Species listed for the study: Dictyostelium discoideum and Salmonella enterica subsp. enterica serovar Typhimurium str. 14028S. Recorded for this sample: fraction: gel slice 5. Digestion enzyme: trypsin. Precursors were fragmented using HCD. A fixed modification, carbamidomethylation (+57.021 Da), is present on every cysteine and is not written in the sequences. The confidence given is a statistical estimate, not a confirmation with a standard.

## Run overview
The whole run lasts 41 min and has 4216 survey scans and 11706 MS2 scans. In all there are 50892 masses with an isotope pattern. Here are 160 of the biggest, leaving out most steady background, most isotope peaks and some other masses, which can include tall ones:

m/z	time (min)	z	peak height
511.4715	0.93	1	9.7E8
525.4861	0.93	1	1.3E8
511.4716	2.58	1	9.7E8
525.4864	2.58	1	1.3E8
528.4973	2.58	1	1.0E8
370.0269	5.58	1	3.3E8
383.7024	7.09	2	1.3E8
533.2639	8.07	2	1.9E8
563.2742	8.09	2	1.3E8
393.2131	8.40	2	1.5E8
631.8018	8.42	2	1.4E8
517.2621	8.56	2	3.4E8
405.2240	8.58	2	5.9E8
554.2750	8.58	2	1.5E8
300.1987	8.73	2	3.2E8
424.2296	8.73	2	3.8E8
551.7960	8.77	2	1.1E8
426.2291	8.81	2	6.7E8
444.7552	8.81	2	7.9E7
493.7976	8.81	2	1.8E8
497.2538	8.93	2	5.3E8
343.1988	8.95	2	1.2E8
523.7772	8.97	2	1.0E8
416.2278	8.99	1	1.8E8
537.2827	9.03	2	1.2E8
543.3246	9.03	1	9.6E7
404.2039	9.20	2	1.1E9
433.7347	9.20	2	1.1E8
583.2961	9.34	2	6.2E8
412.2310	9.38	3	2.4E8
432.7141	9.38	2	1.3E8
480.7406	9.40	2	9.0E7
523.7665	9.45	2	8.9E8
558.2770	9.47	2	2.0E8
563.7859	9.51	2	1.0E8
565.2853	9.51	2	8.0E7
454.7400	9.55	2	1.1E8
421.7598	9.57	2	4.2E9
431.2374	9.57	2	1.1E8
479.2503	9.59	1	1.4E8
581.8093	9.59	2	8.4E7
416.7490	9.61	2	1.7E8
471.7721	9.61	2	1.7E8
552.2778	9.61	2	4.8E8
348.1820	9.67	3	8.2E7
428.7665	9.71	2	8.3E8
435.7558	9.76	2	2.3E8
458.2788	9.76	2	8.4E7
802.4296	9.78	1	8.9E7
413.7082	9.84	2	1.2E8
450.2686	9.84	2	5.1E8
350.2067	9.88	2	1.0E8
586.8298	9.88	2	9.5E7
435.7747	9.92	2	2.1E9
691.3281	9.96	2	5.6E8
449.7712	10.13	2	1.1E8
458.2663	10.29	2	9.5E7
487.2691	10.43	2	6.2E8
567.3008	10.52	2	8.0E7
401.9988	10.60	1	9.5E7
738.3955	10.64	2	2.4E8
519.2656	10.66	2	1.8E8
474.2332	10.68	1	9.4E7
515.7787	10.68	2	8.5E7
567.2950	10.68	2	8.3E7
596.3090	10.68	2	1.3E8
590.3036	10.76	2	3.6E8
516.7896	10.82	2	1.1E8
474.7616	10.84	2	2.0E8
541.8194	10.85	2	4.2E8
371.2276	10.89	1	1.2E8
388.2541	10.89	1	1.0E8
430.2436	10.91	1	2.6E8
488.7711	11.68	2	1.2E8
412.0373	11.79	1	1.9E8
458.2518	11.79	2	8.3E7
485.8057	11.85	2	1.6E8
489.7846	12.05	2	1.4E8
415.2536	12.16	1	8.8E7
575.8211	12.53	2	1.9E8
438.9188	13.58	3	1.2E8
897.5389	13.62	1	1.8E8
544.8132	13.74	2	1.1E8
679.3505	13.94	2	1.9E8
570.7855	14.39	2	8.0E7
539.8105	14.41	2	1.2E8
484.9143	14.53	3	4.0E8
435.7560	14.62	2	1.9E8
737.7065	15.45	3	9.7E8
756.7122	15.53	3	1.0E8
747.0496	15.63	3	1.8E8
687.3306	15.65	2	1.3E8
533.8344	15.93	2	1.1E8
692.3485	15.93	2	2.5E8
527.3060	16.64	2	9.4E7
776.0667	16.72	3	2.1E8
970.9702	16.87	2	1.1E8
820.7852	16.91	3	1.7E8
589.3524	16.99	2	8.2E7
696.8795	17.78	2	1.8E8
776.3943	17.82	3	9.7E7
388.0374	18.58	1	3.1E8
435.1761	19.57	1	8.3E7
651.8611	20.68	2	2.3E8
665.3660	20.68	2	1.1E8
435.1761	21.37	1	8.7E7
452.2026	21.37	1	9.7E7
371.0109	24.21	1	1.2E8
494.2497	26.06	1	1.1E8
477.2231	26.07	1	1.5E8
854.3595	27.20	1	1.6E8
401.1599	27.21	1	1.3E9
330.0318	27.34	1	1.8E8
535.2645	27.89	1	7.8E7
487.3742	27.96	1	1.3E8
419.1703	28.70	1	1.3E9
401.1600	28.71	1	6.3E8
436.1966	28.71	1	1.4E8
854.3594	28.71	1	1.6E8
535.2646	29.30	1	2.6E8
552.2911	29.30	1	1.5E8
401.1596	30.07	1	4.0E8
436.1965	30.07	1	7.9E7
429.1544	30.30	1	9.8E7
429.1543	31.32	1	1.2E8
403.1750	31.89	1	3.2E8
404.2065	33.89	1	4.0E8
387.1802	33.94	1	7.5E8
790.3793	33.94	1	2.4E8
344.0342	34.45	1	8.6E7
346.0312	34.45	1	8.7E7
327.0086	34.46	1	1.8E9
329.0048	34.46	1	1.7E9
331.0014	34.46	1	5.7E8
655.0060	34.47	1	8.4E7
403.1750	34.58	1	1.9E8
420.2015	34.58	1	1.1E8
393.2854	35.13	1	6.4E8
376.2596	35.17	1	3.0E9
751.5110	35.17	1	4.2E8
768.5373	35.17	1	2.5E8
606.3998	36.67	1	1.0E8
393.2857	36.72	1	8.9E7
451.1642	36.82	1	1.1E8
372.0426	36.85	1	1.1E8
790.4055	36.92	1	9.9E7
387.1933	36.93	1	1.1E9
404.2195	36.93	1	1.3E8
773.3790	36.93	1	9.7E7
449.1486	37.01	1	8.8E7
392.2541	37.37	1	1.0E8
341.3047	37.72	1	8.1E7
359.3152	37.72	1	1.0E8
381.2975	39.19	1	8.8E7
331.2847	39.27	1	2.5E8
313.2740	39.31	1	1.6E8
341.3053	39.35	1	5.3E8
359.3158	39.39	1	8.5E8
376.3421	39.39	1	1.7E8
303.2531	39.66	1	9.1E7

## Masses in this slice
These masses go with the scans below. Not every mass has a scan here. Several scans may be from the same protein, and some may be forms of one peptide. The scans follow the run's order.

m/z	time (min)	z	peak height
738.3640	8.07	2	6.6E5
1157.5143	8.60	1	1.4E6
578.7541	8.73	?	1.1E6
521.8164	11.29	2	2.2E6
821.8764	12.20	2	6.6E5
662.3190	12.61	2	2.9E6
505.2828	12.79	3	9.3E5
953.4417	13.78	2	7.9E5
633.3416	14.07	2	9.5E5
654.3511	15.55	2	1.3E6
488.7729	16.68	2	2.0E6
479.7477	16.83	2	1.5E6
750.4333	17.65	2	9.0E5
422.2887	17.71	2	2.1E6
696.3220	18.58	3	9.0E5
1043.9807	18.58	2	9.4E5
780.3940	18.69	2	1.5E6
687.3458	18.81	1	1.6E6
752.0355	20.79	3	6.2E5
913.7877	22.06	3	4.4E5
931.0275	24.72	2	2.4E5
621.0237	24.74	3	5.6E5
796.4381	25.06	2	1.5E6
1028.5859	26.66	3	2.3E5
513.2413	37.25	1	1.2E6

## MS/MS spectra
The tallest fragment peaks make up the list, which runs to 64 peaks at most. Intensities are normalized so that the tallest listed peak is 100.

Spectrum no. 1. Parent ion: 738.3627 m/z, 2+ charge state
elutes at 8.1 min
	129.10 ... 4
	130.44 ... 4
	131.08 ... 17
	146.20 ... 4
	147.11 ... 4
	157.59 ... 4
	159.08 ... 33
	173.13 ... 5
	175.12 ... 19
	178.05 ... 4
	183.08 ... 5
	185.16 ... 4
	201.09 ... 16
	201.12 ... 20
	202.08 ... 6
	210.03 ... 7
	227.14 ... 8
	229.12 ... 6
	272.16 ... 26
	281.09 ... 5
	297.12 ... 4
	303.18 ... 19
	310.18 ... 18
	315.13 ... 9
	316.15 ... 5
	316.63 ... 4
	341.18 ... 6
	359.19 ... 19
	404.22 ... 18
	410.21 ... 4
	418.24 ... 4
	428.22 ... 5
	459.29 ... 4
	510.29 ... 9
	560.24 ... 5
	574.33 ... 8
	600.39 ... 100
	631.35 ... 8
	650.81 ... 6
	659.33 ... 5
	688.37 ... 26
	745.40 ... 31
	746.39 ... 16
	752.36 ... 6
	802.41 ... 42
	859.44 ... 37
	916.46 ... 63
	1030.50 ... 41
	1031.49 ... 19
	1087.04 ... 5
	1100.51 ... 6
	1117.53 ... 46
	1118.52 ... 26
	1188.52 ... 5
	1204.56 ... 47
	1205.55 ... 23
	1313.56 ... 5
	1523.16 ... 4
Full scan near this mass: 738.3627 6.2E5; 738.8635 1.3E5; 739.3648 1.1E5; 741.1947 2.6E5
Ion assignments: a2 131.08, b2 159.08, int LS-CO 173.13, y1 175.12, int LS 201.12, int SN 202.08, b3 272.16, y2 303.18, b4-H2O 341.18, b4 359.19, y3 404.22, b5-H2O 428.22, y5 574.33, y6 631.35, y15-NH3 2+ 650.81, y15 2+ 659.33, y7 688.37, y8 745.40, y9 802.41, y10 859.44, y11 916.46, y12 1030.50, y13-NH3 1100.51, y13 1117.53, y14 1204.56
Top candidate: SALSSNGGGGGGGLTQR
Match probability: 99%
From: Probable cytochrome P450 508A2 (cyp508A2-1, Q556M4)

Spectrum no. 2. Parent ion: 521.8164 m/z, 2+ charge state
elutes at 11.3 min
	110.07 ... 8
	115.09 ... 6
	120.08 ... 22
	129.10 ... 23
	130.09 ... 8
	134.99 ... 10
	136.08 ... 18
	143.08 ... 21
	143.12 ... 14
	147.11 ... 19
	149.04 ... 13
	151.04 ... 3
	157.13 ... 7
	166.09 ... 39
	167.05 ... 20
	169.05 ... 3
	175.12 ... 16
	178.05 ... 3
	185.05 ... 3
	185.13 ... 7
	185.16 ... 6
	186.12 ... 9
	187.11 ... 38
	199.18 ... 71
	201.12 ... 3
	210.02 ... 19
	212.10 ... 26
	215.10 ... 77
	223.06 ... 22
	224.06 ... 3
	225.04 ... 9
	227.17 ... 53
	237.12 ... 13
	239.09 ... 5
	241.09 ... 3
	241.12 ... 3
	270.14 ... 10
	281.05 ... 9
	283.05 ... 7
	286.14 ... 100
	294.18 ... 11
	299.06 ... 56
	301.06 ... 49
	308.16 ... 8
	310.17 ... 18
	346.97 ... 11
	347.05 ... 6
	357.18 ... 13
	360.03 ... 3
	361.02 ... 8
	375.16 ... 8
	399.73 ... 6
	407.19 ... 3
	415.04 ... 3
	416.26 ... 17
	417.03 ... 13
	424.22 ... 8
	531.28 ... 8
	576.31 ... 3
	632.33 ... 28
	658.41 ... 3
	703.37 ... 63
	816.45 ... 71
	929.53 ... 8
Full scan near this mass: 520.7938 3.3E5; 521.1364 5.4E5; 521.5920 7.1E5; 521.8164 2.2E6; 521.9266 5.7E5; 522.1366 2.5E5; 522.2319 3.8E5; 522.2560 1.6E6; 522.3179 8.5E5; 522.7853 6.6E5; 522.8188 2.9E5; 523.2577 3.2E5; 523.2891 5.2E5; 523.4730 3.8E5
Ion assignments: y1 175.12, a2 199.18, b2 227.17, int DVA 286.14, y6-NH3 2+ 308.16, int DVAA 357.18, y8-H2O 2+ 399.73, y4 416.26, y5 531.28, y6 632.33, y7 703.37, y8 816.45
Top candidate: ILIATDVAAR
Match probability: 99%
From: RNA helicase (DDB_G0281925, Q54T87)

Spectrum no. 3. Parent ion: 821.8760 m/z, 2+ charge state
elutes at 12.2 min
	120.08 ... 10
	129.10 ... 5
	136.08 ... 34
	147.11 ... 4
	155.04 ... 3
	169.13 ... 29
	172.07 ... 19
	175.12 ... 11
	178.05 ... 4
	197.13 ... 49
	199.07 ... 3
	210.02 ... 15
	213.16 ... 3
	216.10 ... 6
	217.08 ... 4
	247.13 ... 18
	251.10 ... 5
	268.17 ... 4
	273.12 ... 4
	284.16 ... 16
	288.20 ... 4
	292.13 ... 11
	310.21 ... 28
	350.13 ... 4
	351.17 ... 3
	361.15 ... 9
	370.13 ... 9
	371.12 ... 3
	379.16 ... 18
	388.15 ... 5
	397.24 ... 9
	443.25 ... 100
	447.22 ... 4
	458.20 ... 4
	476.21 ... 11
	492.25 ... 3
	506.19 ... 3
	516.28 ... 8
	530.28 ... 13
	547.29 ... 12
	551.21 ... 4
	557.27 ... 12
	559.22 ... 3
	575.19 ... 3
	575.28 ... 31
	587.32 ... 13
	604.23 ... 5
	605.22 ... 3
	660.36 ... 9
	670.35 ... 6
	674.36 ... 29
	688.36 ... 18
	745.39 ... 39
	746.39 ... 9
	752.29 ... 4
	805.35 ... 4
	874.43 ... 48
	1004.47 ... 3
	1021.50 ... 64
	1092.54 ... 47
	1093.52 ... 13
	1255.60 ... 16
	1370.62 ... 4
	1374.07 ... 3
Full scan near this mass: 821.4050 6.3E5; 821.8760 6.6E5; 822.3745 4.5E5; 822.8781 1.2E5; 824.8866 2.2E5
Ion assignments: imm. F 120.08, imm. Y 136.08, b2-NH3 155.04, b2 172.07, y1 175.12, int TD-H2O 199.07, int NT 216.10, int TD 217.08, b3 273.12, y2 288.20, int DYA 350.13, b4-H2O 370.13, b4-NH3 371.12, b4 388.15, y4 516.28, b5 551.21, y5 587.32, b6-H2O 604.23, b6-NH3 605.22, y6 674.36, y7 745.39, b7-NH3 752.29, y8 874.43, y9-NH3 1004.47, y9 1021.50, y10 1092.54, y11 1255.60, y12 1370.62
Top candidate: GNTDYAFEASANNIR
Match probability: 99%
From: Probable hydroxyacid-oxoacid transhydrogenase, mitochondrial (adhfe1, Q54GJ7)

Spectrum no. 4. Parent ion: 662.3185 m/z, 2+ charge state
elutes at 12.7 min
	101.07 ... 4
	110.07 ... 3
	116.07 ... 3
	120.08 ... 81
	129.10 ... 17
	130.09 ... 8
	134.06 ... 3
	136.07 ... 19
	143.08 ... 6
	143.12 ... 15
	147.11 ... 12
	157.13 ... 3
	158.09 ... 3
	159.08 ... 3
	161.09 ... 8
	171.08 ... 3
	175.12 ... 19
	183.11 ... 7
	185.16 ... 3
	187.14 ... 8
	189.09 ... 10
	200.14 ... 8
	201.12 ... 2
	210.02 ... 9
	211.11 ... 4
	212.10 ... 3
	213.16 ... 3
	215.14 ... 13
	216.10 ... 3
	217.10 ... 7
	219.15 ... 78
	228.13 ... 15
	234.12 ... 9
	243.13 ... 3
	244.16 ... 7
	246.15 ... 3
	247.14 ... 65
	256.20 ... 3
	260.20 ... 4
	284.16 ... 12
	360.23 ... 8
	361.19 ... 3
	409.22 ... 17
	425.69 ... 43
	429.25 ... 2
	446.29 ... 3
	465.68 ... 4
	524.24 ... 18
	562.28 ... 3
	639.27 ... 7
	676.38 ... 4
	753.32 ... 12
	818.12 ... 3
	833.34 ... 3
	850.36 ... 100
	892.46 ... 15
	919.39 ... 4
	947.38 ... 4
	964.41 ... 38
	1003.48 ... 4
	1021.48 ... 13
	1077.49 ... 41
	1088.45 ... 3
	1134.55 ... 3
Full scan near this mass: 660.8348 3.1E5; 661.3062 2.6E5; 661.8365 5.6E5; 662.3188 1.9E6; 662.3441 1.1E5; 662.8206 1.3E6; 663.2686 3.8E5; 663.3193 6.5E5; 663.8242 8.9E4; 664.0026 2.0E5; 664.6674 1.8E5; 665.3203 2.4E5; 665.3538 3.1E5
Ion assignments: imm. F 120.08, imm. Y 136.07, y1-NH3 158.09, y1 175.12, int VL-CO 185.16, int LN-CO 200.14, int NP 212.10, int VL 213.16, a2 219.15, int LN 228.13, y2 246.15, b2 247.14, b3 360.23, y3 409.22, y7 2+ 425.69, y4 524.24, y5 639.27, y6 753.32, y7-NH3 833.34, y7 850.36, y8-NH3 947.38, y8 964.41, y9 1077.49
Top candidate: FVLNPNDDYAR
Match probability: 99%
From: Probable hydroxyacid-oxoacid transhydrogenase, mitochondrial (adhfe1, Q54GJ7)

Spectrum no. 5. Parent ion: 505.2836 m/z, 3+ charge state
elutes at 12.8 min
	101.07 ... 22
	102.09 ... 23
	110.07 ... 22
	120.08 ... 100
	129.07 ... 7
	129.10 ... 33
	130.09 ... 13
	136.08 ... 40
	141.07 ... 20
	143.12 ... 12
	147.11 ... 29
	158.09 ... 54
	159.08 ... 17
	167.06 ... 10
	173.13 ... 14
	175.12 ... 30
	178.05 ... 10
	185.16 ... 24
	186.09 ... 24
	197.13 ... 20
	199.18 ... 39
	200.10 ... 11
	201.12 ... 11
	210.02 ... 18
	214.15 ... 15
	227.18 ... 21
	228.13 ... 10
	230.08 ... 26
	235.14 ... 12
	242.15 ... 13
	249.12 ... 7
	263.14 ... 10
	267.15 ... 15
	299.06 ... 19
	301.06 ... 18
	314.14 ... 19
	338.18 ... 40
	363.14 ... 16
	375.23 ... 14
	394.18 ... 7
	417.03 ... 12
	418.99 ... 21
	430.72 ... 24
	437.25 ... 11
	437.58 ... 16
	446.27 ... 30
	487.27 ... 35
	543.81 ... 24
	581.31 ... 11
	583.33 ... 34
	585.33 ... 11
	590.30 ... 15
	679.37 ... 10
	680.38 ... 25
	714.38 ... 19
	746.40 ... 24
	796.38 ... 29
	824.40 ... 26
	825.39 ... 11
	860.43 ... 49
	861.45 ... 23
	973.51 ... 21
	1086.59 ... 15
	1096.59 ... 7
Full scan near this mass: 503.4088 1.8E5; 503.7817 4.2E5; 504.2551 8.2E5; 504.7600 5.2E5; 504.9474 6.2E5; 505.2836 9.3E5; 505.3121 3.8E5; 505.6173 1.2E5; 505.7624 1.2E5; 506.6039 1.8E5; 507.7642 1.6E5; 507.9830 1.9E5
Ion assignments: imm. Q 101.07, imm. H 110.07, imm. Y 136.08, a2 158.09, y1 175.12, b2 186.09, b3 314.14, y3 375.23, y7 2+ 430.72, y4 446.27, y8 2+ 487.27, y9 2+ 543.81, y5 583.33, y6 746.40, y7 860.43, y8 973.51, y9 1086.59
Top candidate: NAQILINYHALSR picked at isotope +1
Match probability: 99%
From: Probable cytochrome P450 508A2 (cyp508A2-1, Q556M4)

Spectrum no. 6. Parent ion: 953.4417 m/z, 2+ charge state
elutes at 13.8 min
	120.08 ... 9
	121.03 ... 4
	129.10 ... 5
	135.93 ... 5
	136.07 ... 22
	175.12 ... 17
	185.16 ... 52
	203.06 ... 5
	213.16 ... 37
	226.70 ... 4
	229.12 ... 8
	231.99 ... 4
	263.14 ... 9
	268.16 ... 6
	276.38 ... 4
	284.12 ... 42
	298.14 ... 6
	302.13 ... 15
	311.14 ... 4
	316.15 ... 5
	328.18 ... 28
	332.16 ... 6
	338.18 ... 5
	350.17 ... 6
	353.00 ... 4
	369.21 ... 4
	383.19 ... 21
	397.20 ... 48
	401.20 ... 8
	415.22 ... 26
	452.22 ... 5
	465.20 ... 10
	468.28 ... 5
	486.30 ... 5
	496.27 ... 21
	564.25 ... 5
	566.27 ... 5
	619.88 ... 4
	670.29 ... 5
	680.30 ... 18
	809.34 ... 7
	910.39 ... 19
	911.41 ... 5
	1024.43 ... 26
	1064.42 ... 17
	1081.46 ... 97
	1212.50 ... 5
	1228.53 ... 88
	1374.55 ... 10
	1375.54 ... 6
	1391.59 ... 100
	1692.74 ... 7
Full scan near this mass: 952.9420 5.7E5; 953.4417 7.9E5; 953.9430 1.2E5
Ion assignments: imm. F 120.08, imm. Y 136.07, y1 175.12, a2 185.16, int DS 203.06, b2 213.16, int ID 229.12, int VY 263.14, int DSV-H2O 284.12, int IDS-H2O 298.14, int DSV 302.13, int YF 311.14, int IDS 316.15, b3 328.18, int SVY-H2O 332.16, y2 338.18, int SVY 350.17, b4-H2O 397.20, b4 415.22, y3 452.22, int DSVY 465.20, b5-H2O 496.27, y4 566.27, y5 680.30, y6 809.34, y7 910.39, y8 1024.43, y9-NH3 1064.42, y9 1081.46, y10 1228.53, y11-NH3 1374.55, y11 1391.59, y14 1692.74
Top candidate: VIDSVYFGNTENNNYR picked at isotope +1
Match probability: 99%
From: Probable hydroxyacid-oxoacid transhydrogenase, mitochondrial (adhfe1, Q54GJ7)

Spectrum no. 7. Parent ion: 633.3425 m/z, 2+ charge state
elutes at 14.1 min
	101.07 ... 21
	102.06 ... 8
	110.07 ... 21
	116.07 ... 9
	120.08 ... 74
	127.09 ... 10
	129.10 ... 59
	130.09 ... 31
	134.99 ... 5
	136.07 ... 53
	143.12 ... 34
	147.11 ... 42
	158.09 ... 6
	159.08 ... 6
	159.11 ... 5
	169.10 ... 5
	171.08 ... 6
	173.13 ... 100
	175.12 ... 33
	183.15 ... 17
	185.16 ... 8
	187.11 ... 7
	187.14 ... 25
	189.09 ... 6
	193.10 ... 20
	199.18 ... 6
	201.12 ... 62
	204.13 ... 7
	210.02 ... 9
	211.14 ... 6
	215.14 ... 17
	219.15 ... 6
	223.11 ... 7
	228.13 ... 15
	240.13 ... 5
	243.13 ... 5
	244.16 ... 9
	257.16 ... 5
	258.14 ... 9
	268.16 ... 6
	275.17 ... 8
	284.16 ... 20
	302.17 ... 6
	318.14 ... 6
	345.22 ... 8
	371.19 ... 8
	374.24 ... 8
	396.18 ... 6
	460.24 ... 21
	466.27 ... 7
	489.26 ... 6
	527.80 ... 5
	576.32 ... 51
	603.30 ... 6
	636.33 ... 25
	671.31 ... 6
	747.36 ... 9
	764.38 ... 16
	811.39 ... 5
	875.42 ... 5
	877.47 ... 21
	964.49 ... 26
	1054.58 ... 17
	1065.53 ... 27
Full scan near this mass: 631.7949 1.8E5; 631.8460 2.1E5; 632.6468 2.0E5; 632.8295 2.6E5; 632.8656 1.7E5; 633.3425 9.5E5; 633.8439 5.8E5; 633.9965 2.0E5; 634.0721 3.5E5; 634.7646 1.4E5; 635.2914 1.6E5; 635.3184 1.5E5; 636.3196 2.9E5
Ion assignments: imm. Q 101.07, imm. F 120.08, y1-H2O 129.10, y1-NH3 130.09, y1 147.11, int TS-H2O 171.08, a2 173.13, int LT-CO 187.14, int TS 189.09, b2 201.12, int LT 215.14, int VQ 228.13, y2-H2O 257.16, y2-NH3 258.14, y2 275.17, b3-H2O 284.16, b3 302.17, b4-H2O 371.19, y3 374.24, y4 489.26, y5 636.33, y6-NH3 747.36, y6 764.38, b8-NH3 875.42, y7 877.47
Top candidate: SLTSLQFDVQK
Match probability: 99%
From: Poly [ADP-ribose] polymerase (adprt1B, Q54X55)

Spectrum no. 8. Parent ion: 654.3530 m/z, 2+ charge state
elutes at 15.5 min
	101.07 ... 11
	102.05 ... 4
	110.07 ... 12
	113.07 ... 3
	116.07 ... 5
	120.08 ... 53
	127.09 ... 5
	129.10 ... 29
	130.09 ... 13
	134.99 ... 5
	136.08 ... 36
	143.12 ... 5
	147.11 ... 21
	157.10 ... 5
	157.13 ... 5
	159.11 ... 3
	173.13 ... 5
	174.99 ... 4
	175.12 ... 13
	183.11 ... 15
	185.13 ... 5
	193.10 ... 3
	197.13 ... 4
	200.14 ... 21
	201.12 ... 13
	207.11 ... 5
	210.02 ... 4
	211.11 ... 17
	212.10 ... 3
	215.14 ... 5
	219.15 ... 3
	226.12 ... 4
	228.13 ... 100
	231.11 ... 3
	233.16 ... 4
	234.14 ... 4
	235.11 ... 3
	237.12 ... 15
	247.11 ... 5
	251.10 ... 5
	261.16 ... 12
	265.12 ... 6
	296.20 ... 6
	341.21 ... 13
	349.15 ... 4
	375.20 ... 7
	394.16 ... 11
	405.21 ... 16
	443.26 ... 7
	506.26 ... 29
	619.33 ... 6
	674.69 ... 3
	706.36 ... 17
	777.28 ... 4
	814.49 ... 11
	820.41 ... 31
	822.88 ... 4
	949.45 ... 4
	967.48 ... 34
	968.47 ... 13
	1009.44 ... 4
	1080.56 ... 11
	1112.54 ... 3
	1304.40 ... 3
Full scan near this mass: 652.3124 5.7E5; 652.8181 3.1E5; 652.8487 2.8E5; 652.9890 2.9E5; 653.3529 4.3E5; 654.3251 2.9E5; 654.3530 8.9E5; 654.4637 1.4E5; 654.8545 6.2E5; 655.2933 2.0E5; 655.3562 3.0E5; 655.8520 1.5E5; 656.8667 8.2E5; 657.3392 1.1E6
Ion assignments: imm. F 120.08, y1-H2O 129.10, y1-NH3 130.09, y1 147.11, int SI-CO 173.13, int SI-H2O 183.11, int IT-H2O 197.13, a2 200.14, int SI 201.12, b2-NH3 211.11, int IT 215.14, b2 228.13, y2 261.16, b3 341.21, int FNS 349.15, int NLF 375.20, y4 405.21, y5 506.26, y6 619.33, y7 706.36, y8 820.41, y9-H2O 949.45, y9 967.48, y10 1080.56
Top candidate: LNLFNSITGSNK
Match probability: 99%
From: NADH:ubiquinone reductase (non-electrogenic) (DDB_G0271532, Q86AE2)

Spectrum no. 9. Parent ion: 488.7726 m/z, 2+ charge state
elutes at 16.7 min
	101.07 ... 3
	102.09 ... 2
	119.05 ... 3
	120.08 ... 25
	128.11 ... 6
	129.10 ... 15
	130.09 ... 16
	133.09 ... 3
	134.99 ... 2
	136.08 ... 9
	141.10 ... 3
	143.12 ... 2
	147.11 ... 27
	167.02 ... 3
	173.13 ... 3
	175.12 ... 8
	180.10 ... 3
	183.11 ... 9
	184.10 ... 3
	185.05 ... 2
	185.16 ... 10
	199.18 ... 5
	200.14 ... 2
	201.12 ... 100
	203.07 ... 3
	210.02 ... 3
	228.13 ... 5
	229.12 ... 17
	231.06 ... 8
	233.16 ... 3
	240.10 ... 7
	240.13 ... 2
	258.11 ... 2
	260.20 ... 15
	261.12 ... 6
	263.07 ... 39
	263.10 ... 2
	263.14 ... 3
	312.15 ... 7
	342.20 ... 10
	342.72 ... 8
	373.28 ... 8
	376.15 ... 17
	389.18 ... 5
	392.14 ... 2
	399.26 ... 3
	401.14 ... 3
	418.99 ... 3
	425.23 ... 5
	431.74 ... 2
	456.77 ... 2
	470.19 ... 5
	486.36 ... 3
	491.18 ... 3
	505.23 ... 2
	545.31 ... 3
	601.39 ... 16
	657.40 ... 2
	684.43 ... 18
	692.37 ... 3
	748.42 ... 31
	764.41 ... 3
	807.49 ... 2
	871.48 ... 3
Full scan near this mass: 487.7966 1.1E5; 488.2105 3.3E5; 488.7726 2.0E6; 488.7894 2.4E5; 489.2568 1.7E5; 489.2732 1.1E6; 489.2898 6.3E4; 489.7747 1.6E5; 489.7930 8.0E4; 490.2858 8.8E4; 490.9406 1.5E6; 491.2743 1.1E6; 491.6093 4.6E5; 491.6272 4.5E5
Ion assignments: y1-H2O 129.10, y1-NH3 130.09, y1 147.11, a2 201.12, b2 229.12, y2 260.20, int LM(ox) 261.12, b3-CH4SO 312.15, int DLL 342.20, y3 373.28, b3 376.15, p-CH4SO 2+ 456.77, y4 486.36, b4 491.18, y5 601.39, y6-CH4SO 684.43, y6 748.42
Top candidate: DLM(ox)DLLIK
Match probability: 99%
From: Probable cytochrome P450 508A2 (cyp508A2-1, Q556M4)

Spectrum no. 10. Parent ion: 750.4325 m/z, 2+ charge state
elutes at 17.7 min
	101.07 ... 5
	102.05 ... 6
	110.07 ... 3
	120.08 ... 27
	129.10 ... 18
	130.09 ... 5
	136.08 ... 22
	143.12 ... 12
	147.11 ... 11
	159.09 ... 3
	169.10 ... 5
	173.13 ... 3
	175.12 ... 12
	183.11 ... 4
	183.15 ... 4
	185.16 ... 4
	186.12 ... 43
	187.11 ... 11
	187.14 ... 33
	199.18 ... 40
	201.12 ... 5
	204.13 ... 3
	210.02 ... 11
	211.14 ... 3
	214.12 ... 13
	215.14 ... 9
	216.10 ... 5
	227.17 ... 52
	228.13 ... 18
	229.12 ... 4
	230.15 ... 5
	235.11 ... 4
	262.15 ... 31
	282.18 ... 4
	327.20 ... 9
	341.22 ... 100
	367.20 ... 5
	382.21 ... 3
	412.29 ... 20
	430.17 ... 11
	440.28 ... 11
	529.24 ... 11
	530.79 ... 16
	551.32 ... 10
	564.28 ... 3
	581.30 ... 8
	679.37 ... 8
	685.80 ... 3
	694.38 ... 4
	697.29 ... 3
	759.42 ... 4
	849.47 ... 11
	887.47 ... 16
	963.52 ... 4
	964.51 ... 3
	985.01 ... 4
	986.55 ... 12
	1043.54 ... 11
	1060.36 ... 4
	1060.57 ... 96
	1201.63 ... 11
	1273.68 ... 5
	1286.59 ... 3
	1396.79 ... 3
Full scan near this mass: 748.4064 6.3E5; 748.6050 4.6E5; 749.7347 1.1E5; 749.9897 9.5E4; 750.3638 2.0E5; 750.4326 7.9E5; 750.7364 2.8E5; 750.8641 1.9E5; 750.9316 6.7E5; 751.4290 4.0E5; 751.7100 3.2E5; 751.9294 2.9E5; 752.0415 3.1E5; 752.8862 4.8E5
Ion assignments: imm. Q 101.07, y1-H2O 129.10, y1-NH3 130.09, imm. Y 136.08, y1 147.11, int NV-CO 186.12, a2 199.18, int NV 214.12, b2 227.17, int LN 228.13, int LNV 327.20, b3 341.22, y3 367.20, int PNGL 382.21, a4 412.29, b4 440.28, y10 2+ 530.79, y5 551.32, int PNGLQA 581.30, y6 679.37, y9 963.52, y10-NH3 1043.54, y10 1060.57, y12 1273.68
Top candidate: LLNVPNGLQALGYK
Match probability: 98%
From: Probable hydroxyacid-oxoacid transhydrogenase, mitochondrial (adhfe1, Q54GJ7)

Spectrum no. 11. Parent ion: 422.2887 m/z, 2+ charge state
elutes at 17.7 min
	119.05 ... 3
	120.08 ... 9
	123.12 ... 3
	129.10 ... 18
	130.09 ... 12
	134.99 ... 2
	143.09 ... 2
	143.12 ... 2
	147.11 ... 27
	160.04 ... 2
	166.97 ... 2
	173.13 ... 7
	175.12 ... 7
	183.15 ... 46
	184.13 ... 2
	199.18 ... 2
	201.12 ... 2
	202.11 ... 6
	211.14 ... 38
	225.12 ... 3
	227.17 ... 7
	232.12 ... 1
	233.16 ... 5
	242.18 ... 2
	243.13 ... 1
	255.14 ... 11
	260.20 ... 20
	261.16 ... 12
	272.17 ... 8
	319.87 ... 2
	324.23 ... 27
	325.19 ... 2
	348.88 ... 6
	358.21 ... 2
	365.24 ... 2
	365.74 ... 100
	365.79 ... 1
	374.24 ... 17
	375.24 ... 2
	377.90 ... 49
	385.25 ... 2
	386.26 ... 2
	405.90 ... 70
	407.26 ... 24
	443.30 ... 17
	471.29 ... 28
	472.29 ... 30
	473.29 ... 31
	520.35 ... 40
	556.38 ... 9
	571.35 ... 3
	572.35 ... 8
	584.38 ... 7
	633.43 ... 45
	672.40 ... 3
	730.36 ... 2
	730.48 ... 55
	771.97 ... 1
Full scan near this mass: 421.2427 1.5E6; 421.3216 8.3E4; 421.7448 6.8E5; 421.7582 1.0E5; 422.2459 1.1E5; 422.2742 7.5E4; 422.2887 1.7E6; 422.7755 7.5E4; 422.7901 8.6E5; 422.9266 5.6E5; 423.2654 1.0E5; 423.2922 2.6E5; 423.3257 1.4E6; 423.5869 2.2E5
Ion assignments: imm. F 120.08, y1-H2O 129.10, y1-NH3 130.09, y1 147.11, a2 183.15, int LL-CO 199.18, b2 211.14, int LL 227.17, int LF-CO 233.16, y2-H2O 242.18, y2 260.20, int LF 261.16, b3 324.23, y6 2+ 365.74, int LLF 374.24, y3 407.26, int PLLF 471.29, y4 520.35, a5 556.38, b5 584.38, y5 633.43, y6 730.48
Top candidate: IPLLFLK
Match probability: 99%
From: Tetratricopeptide-like helical domain-containing protein (DDB_G0275075, Q869X1)

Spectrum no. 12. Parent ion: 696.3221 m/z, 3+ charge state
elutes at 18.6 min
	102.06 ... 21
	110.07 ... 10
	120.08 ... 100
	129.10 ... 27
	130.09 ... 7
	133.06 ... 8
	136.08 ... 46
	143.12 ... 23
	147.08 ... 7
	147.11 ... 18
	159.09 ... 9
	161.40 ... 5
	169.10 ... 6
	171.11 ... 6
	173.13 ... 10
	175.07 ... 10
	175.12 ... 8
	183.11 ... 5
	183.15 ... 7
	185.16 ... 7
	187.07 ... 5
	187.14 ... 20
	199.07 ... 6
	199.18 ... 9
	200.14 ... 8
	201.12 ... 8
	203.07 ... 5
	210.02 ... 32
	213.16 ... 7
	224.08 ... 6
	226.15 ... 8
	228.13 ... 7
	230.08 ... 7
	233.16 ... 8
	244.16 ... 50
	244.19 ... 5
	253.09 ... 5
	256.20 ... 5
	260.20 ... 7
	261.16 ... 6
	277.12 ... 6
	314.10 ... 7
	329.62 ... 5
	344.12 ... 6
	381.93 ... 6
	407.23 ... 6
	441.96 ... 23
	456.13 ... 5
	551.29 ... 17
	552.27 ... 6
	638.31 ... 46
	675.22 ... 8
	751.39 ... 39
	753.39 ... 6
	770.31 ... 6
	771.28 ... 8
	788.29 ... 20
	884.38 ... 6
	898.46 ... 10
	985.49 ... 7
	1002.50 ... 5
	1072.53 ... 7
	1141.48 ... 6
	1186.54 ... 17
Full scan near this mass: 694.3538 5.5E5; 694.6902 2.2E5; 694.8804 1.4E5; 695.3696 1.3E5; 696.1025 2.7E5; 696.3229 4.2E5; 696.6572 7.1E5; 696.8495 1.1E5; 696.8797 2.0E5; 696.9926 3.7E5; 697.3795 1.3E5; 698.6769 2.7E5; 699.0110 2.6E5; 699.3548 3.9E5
Ion assignments: imm. E 102.06, imm. F 120.08, y1-H2O 129.10, y1-NH3 130.09, imm. Y 136.08, y1 147.11, int LS-CO 173.13, a2 175.07, int LS-H2O 183.11, int NL-CO 200.14, int LS 201.12, b2 203.07, y2-H2O 226.15, int NL 228.13, int DN 230.08, int FL-CO 233.16, y2 244.16, int FL 261.16, b3-H2O 314.10, y3 407.23, y5 551.29, y6 638.31, b6 675.22, y7 751.39, b7-NH3 771.28, b7 788.29, y8 898.46, y9 985.49, y10 1072.53
Top candidate: DSEDNNLINSSFLSGSYPK
Match probability: 99%
From: Protein P80 (p80, Q7YXD4)

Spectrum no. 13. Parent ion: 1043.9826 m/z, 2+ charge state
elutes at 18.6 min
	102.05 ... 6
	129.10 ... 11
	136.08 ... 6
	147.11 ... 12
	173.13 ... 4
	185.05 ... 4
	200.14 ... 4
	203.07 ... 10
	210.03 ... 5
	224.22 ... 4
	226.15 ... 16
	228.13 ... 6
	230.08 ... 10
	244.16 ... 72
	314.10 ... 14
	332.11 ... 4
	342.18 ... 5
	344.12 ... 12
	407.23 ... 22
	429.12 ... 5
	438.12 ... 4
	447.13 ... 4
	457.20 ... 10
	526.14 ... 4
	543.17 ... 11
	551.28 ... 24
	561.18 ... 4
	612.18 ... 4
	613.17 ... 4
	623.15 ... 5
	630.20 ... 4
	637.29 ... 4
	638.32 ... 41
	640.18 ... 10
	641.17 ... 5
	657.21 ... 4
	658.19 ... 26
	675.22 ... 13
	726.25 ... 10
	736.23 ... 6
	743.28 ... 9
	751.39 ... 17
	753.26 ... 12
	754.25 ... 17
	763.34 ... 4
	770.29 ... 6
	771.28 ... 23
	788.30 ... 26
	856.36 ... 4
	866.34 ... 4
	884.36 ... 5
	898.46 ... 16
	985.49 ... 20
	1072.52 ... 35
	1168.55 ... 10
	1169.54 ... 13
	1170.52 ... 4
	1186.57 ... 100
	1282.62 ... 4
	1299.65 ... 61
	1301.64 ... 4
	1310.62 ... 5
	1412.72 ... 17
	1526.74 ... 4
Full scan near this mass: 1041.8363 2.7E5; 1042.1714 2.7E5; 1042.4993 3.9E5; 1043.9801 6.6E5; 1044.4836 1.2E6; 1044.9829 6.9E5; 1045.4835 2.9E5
Same neutral mass as scan 12, at another charge and at about the same time. Shared peaks include scan 12's y2, y3, y5, y6, y7, y8, y9 and y10.
Ion assignments: imm. E 102.05, y1-H2O 129.10, imm. Y 136.08, y1 147.11, b2-H2O 185.05, int NL-CO 200.14, b2 203.07, y2-H2O 226.15, int NL 228.13, int DN 230.08, y2 244.16, b3-H2O 314.10, b3 332.11, int NNL 342.18, int DNN 344.12, y3 407.23, b4-H2O 429.12, b4 447.13, int DNNL 457.20, b5-H2O 543.17, y5 551.28, b5 561.18, y6 638.32, b6-H2O 657.21, b6-NH3 658.19, b6 675.22, y7 751.39, b7-H2O 770.29, b7-NH3 771.28, b7 788.30, b8-NH3 884.36, y8 898.46, y9 985.49, y10 1072.52, y11-H2O 1168.55, y11-NH3 1169.54, y11 1186.57, y12-NH3 1282.62, y12 1299.65, y13 1412.72
Top candidate: DSEDNNLINSSFLSGSYPK
Match probability: 99%
From: Protein P80 (p80, Q7YXD4)

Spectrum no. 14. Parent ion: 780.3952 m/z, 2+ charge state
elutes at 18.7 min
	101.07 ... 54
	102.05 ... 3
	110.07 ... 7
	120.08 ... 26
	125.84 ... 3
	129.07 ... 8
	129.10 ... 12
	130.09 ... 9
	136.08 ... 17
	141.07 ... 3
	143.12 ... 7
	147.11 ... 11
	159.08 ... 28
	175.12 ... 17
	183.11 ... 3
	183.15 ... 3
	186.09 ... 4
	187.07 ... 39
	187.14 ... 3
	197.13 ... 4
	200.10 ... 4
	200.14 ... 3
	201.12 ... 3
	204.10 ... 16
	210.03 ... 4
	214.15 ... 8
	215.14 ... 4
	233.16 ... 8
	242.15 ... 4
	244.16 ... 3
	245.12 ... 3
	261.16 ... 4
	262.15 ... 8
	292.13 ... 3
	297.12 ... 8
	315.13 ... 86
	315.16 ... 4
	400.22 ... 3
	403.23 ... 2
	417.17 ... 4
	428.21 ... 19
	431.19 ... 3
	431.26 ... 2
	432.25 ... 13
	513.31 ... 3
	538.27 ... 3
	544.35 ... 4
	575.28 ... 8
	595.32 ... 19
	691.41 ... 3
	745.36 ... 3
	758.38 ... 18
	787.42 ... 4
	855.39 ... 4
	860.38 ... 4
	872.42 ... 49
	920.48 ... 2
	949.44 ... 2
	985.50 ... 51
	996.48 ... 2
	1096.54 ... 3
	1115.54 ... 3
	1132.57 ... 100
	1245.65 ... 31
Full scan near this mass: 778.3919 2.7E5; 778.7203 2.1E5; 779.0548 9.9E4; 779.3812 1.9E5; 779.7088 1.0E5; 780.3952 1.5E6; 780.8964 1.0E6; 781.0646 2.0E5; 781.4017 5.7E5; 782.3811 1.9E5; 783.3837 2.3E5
Ion assignments: imm. Q 101.07, imm. F 120.08, imm. Y 136.08, a2 159.08, y1 175.12, int LS-H2O 183.11, b2 187.07, int AQ 200.10, int LS 201.12, int QI-CO 214.15, int IF-CO 233.16, int QI 242.15, y2-NH3 245.12, int IF 261.16, y2 262.15, b3-H2O 297.12, b3 315.13, a4 400.22, b4 428.21, y4 432.25, int FINY 538.27, b5 575.28, y5 595.32, y6 758.38, y7-NH3 855.39, y7 872.42, y8 985.50, y9-NH3 1115.54, y9 1132.57, y10 1245.65
Top candidate: DAQIFINYYGLSR
Match probability: 99%
From: Probable cytochrome P450 508A3 (cyp508A3-1, Q1ZXL7)

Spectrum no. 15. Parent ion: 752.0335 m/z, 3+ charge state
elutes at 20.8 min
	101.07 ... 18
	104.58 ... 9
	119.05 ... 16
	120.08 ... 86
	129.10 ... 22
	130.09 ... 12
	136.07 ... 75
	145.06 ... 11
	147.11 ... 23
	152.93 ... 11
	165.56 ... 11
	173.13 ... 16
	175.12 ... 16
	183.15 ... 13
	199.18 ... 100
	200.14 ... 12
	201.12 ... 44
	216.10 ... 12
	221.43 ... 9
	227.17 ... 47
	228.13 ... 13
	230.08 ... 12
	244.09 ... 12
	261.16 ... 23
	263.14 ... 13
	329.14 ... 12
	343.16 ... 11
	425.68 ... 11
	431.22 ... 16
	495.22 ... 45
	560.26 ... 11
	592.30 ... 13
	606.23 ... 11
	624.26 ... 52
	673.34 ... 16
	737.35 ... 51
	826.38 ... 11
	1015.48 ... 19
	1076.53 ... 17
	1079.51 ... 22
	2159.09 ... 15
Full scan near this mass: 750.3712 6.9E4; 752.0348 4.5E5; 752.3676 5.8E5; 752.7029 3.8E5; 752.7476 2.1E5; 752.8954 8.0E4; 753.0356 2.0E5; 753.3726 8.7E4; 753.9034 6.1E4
Ion assignments: imm. Q 101.07, y1-H2O 129.10, y1-NH3 130.09, imm. Y 136.07, y1 147.11, int SL-CO 173.13, a2 199.18, int QV-CO 200.14, int SL 201.12, b2 227.17, int QV 228.13, int DN 230.08, int DQ 244.09, y2 261.16, y4-CH4SO 431.22, y4 495.22, b5 592.30, y5 624.26, y6 737.35, b9 1076.53, y9 1079.51
Top candidate: LIYDSLDQQVDNLIESM(ox)NK
Match probability: 98%
From: Probable cytochrome P450 508A3 (cyp508A3-1, Q1ZXL7)

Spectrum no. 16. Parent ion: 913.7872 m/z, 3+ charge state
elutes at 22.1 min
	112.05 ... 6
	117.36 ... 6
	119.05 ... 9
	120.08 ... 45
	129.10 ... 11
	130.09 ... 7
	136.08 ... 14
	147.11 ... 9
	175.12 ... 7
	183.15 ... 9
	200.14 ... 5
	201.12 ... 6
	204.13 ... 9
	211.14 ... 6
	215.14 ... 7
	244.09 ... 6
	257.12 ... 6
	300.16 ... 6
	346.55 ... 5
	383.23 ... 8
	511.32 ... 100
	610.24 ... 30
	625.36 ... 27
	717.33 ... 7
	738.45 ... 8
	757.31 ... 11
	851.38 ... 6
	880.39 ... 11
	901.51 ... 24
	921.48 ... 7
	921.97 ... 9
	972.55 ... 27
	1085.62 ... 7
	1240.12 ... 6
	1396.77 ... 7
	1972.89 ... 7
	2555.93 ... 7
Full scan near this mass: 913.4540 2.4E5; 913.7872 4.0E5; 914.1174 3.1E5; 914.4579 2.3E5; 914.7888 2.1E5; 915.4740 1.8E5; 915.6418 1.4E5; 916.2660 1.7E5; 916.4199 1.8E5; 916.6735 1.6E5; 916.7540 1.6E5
Ion assignments: imm. F 120.08, y1-H2O 129.10, y1-NH3 130.09, imm. Y 136.08, y1 147.11, int PI-CO 183.15, y2 204.13, int PI 211.14, b3 257.12, y5 511.32, int PPADND 610.24, y6 625.36, y7 738.45, y8 901.51, y17 2+ 921.48, y17 2+ 13C 921.97, y9 972.55, y10 1085.62
Top candidate: AANLYNSYPPADNDFLAYINPPIGK picked at isotope +1
Match probability: 85%
From: Probable hydroxyacid-oxoacid transhydrogenase, mitochondrial (adhfe1, Q54GJ7)

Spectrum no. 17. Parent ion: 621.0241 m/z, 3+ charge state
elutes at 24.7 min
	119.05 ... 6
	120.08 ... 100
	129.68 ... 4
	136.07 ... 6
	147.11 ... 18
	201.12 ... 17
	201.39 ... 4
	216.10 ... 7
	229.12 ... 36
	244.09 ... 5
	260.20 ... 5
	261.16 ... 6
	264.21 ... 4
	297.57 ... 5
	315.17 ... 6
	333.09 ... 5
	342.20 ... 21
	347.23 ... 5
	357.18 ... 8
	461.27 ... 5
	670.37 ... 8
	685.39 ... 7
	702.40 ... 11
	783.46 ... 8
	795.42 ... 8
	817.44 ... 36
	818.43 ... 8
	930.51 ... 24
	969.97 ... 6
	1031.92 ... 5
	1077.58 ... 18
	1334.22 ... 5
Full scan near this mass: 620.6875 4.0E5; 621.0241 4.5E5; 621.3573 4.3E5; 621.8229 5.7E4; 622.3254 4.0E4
Ion assignments: imm. F 120.08, y1 147.11, a2 201.12, int SQ 216.10, b2 229.12, int DQ 244.09, y2 260.20, int LF 261.16, int LNS 315.17, b3 342.20, y3 347.23, int LDQ 357.18, y4 461.27, b6 670.37, y6-NH3 685.39, y6 702.40, b7 783.46, y7 817.44, b8 930.51, y9 1077.58
Top candidate: VEILSQLFLDQLNSLK picked at isotope +1
Match probability: 99%
From: Tetratricopeptide-like helical domain-containing protein (DDB_G0275075, Q869X1)

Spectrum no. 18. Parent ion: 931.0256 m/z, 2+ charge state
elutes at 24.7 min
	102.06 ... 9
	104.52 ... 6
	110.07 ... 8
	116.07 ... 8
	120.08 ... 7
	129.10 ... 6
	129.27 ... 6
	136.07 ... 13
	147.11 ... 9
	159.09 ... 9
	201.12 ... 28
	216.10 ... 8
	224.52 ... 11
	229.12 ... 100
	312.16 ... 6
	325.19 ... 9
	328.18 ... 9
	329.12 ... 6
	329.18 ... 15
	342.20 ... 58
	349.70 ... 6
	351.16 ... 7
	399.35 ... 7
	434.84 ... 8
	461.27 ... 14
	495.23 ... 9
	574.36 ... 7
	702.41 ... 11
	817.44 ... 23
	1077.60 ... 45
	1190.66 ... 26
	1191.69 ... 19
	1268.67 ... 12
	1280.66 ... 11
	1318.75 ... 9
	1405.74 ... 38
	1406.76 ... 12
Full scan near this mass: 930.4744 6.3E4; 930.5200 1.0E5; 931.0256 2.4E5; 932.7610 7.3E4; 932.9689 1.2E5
Ion assignments: imm. E 102.06, imm. F 120.08, y1-H2O 129.10, y1 147.11, a2 201.12, int SQ 216.10, b2 229.12, int LSQ 329.18, b3 342.20, y4 461.27, y5 574.36, y6 702.41, y7 817.44, y9 1077.60, y10 1190.66
Top candidate: VEILSQLFLDQLNSLK picked at isotope +1
Match probability: 85%
Competing matches: VEILSQ(deam)LFLDQLNSLK (prob. 15%)
The extra dalton could be deamidation or an isotope peak.
From: Tetratricopeptide-like helical domain-containing protein (DDB_G0275075, Q869X1)

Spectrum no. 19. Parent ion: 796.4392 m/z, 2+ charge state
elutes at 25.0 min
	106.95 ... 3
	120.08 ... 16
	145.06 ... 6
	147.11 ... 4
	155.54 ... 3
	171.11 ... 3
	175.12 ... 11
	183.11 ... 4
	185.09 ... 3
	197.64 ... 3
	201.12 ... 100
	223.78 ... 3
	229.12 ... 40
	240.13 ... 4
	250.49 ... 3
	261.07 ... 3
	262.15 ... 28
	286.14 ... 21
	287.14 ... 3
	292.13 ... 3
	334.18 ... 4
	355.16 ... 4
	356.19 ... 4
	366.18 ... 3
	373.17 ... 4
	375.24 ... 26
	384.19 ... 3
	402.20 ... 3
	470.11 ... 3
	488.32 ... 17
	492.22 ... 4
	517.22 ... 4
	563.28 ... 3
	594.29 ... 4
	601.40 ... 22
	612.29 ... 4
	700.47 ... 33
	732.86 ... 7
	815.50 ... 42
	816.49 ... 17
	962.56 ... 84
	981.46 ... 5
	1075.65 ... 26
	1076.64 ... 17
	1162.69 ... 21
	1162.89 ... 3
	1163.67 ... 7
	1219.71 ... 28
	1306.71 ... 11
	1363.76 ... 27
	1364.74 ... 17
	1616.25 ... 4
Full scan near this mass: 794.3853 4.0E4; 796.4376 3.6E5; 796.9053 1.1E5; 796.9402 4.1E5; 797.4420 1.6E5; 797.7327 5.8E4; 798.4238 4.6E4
Ion assignments: imm. F 120.08, int GS 145.06, int LG 171.11, y1 175.12, a2 201.12, b2 229.12, y2 262.15, b3 286.14, b4-H2O 355.16, b4 373.17, y3 375.24, y4 488.32, b6 517.22, y5 601.40, b7-H2O 612.29, y6 700.47, y7 815.50, y8 962.56, y9 1075.65, y10 1162.69, y11 1219.71, y12 1306.71, y13 1363.76
Top candidate: DLGSGSLFDVLLISR
Match probability: 99%
From: Probable cytochrome P450 508A3 (cyp508A3-1, Q1ZXL7)

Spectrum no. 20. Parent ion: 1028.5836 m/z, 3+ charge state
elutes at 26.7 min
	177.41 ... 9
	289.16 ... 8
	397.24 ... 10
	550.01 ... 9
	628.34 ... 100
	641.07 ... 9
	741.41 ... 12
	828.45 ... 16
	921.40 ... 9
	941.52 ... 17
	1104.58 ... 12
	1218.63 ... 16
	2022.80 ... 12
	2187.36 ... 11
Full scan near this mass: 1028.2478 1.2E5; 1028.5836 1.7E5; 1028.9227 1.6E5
Ion assignments: y2 289.16, b4-H2O 397.24, y5 628.34, y6 741.41, y7 828.45, y8 941.52, y9 1104.58, y10 1218.63
Top candidate: ITSLLLSPIIPTSSNLTLNYLSIPLENR picked at isotope +1
Match probability: 55%
From: Probable methionine--tRNA ligase, mitochondrial (mmetS, Q54MZ8), if the peptide is right

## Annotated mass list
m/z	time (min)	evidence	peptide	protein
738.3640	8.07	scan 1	SALSSNGGGGGGGLTQR	cyp508A2-1
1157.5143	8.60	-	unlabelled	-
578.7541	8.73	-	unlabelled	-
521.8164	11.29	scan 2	ILIATDVAAR	RNA helicase (Q54T87)
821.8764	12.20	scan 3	GNTDYAFEASANNIR	adhfe1
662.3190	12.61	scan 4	FVLNPNDDYAR	adhfe1
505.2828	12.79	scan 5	NAQILINYHALSR picked at isotope +1	cyp508A2-1
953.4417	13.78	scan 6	VIDSVYFGNTENNNYR picked at isotope +1	adhfe1
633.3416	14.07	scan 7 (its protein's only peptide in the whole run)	SLTSLQFDVQK	adprt1B (rests on one peptide)
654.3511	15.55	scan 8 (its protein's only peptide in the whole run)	LNLFNSITGSNK	NADH:ubiquinone reductase (non-electrogenic) (Q86AE2) (rests on one peptide)
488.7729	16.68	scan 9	DLM(ox)DLLIK	cyp508A2-1
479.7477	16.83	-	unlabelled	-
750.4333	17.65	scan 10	LLNVPNGLQALGYK	adhfe1
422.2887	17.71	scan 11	IPLLFLK	Tetratricopeptide-like helical domain-containing protein (Q869X1)
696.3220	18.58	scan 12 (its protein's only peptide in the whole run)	DSEDNNLINSSFLSGSYPK	p80 (rests on one peptide)
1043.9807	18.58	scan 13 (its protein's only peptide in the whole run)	DSEDNNLINSSFLSGSYPK	p80 (rests on one peptide)
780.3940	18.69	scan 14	DAQIFINYYGLSR	cyp508A3-1
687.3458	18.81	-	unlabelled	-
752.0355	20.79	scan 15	LIYDSLDQQVDNLIESM(ox)NK	cyp508A3-1
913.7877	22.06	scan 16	AANLYNSYPPADNDFLAYINPPIGK picked at isotope +1	adhfe1
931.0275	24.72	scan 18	VEILSQLFLDQLNSLK picked at isotope +1	Tetratricopeptide-like helical domain-containing protein (Q869X1)
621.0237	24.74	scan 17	VEILSQLFLDQLNSLK picked at isotope +1	Tetratricopeptide-like helical domain-containing protein (Q869X1)
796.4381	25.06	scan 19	DLGSGSLFDVLLISR	cyp508A3-1
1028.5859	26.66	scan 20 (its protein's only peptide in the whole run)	ITSLLLSPIIPTSSNLTLNYLSIPLENR picked at isotope +1 (uncertain)	mmetS, if the peptide is right (rests on one peptide)
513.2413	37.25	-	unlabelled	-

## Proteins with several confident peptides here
- Scans 1, 5 and 9: 3 peptides of Probable cytochrome P450 508A2 (cyp508A2-1, Q556M4). These scans cover residues 263-270, 325-341 and 392-404 of its 493 residues.
- Scans 3, 4, 6, 10 and 16: 5 peptides of Probable hydroxyacid-oxoacid transhydrogenase, mitochondrial (adhfe1, Q54GJ7). These scans cover residues 89-104, 108-122, 221-245, 376-386 and 493-506 of its 547 residues.
- Scans 11, 17 and 18: 2 peptides of Tetratricopeptide-like helical domain-containing protein (DDB_G0275075, Q869X1). These scans cover residues 303-309 and 347-362 of its 814 residues.
- Scans 14, 15 and 19: 3 peptides of Probable cytochrome P450 508A3 (cyp508A3-1, Q1ZXL7). These scans cover residues 139-157, 207-221 and 377-389 of its 479 residues.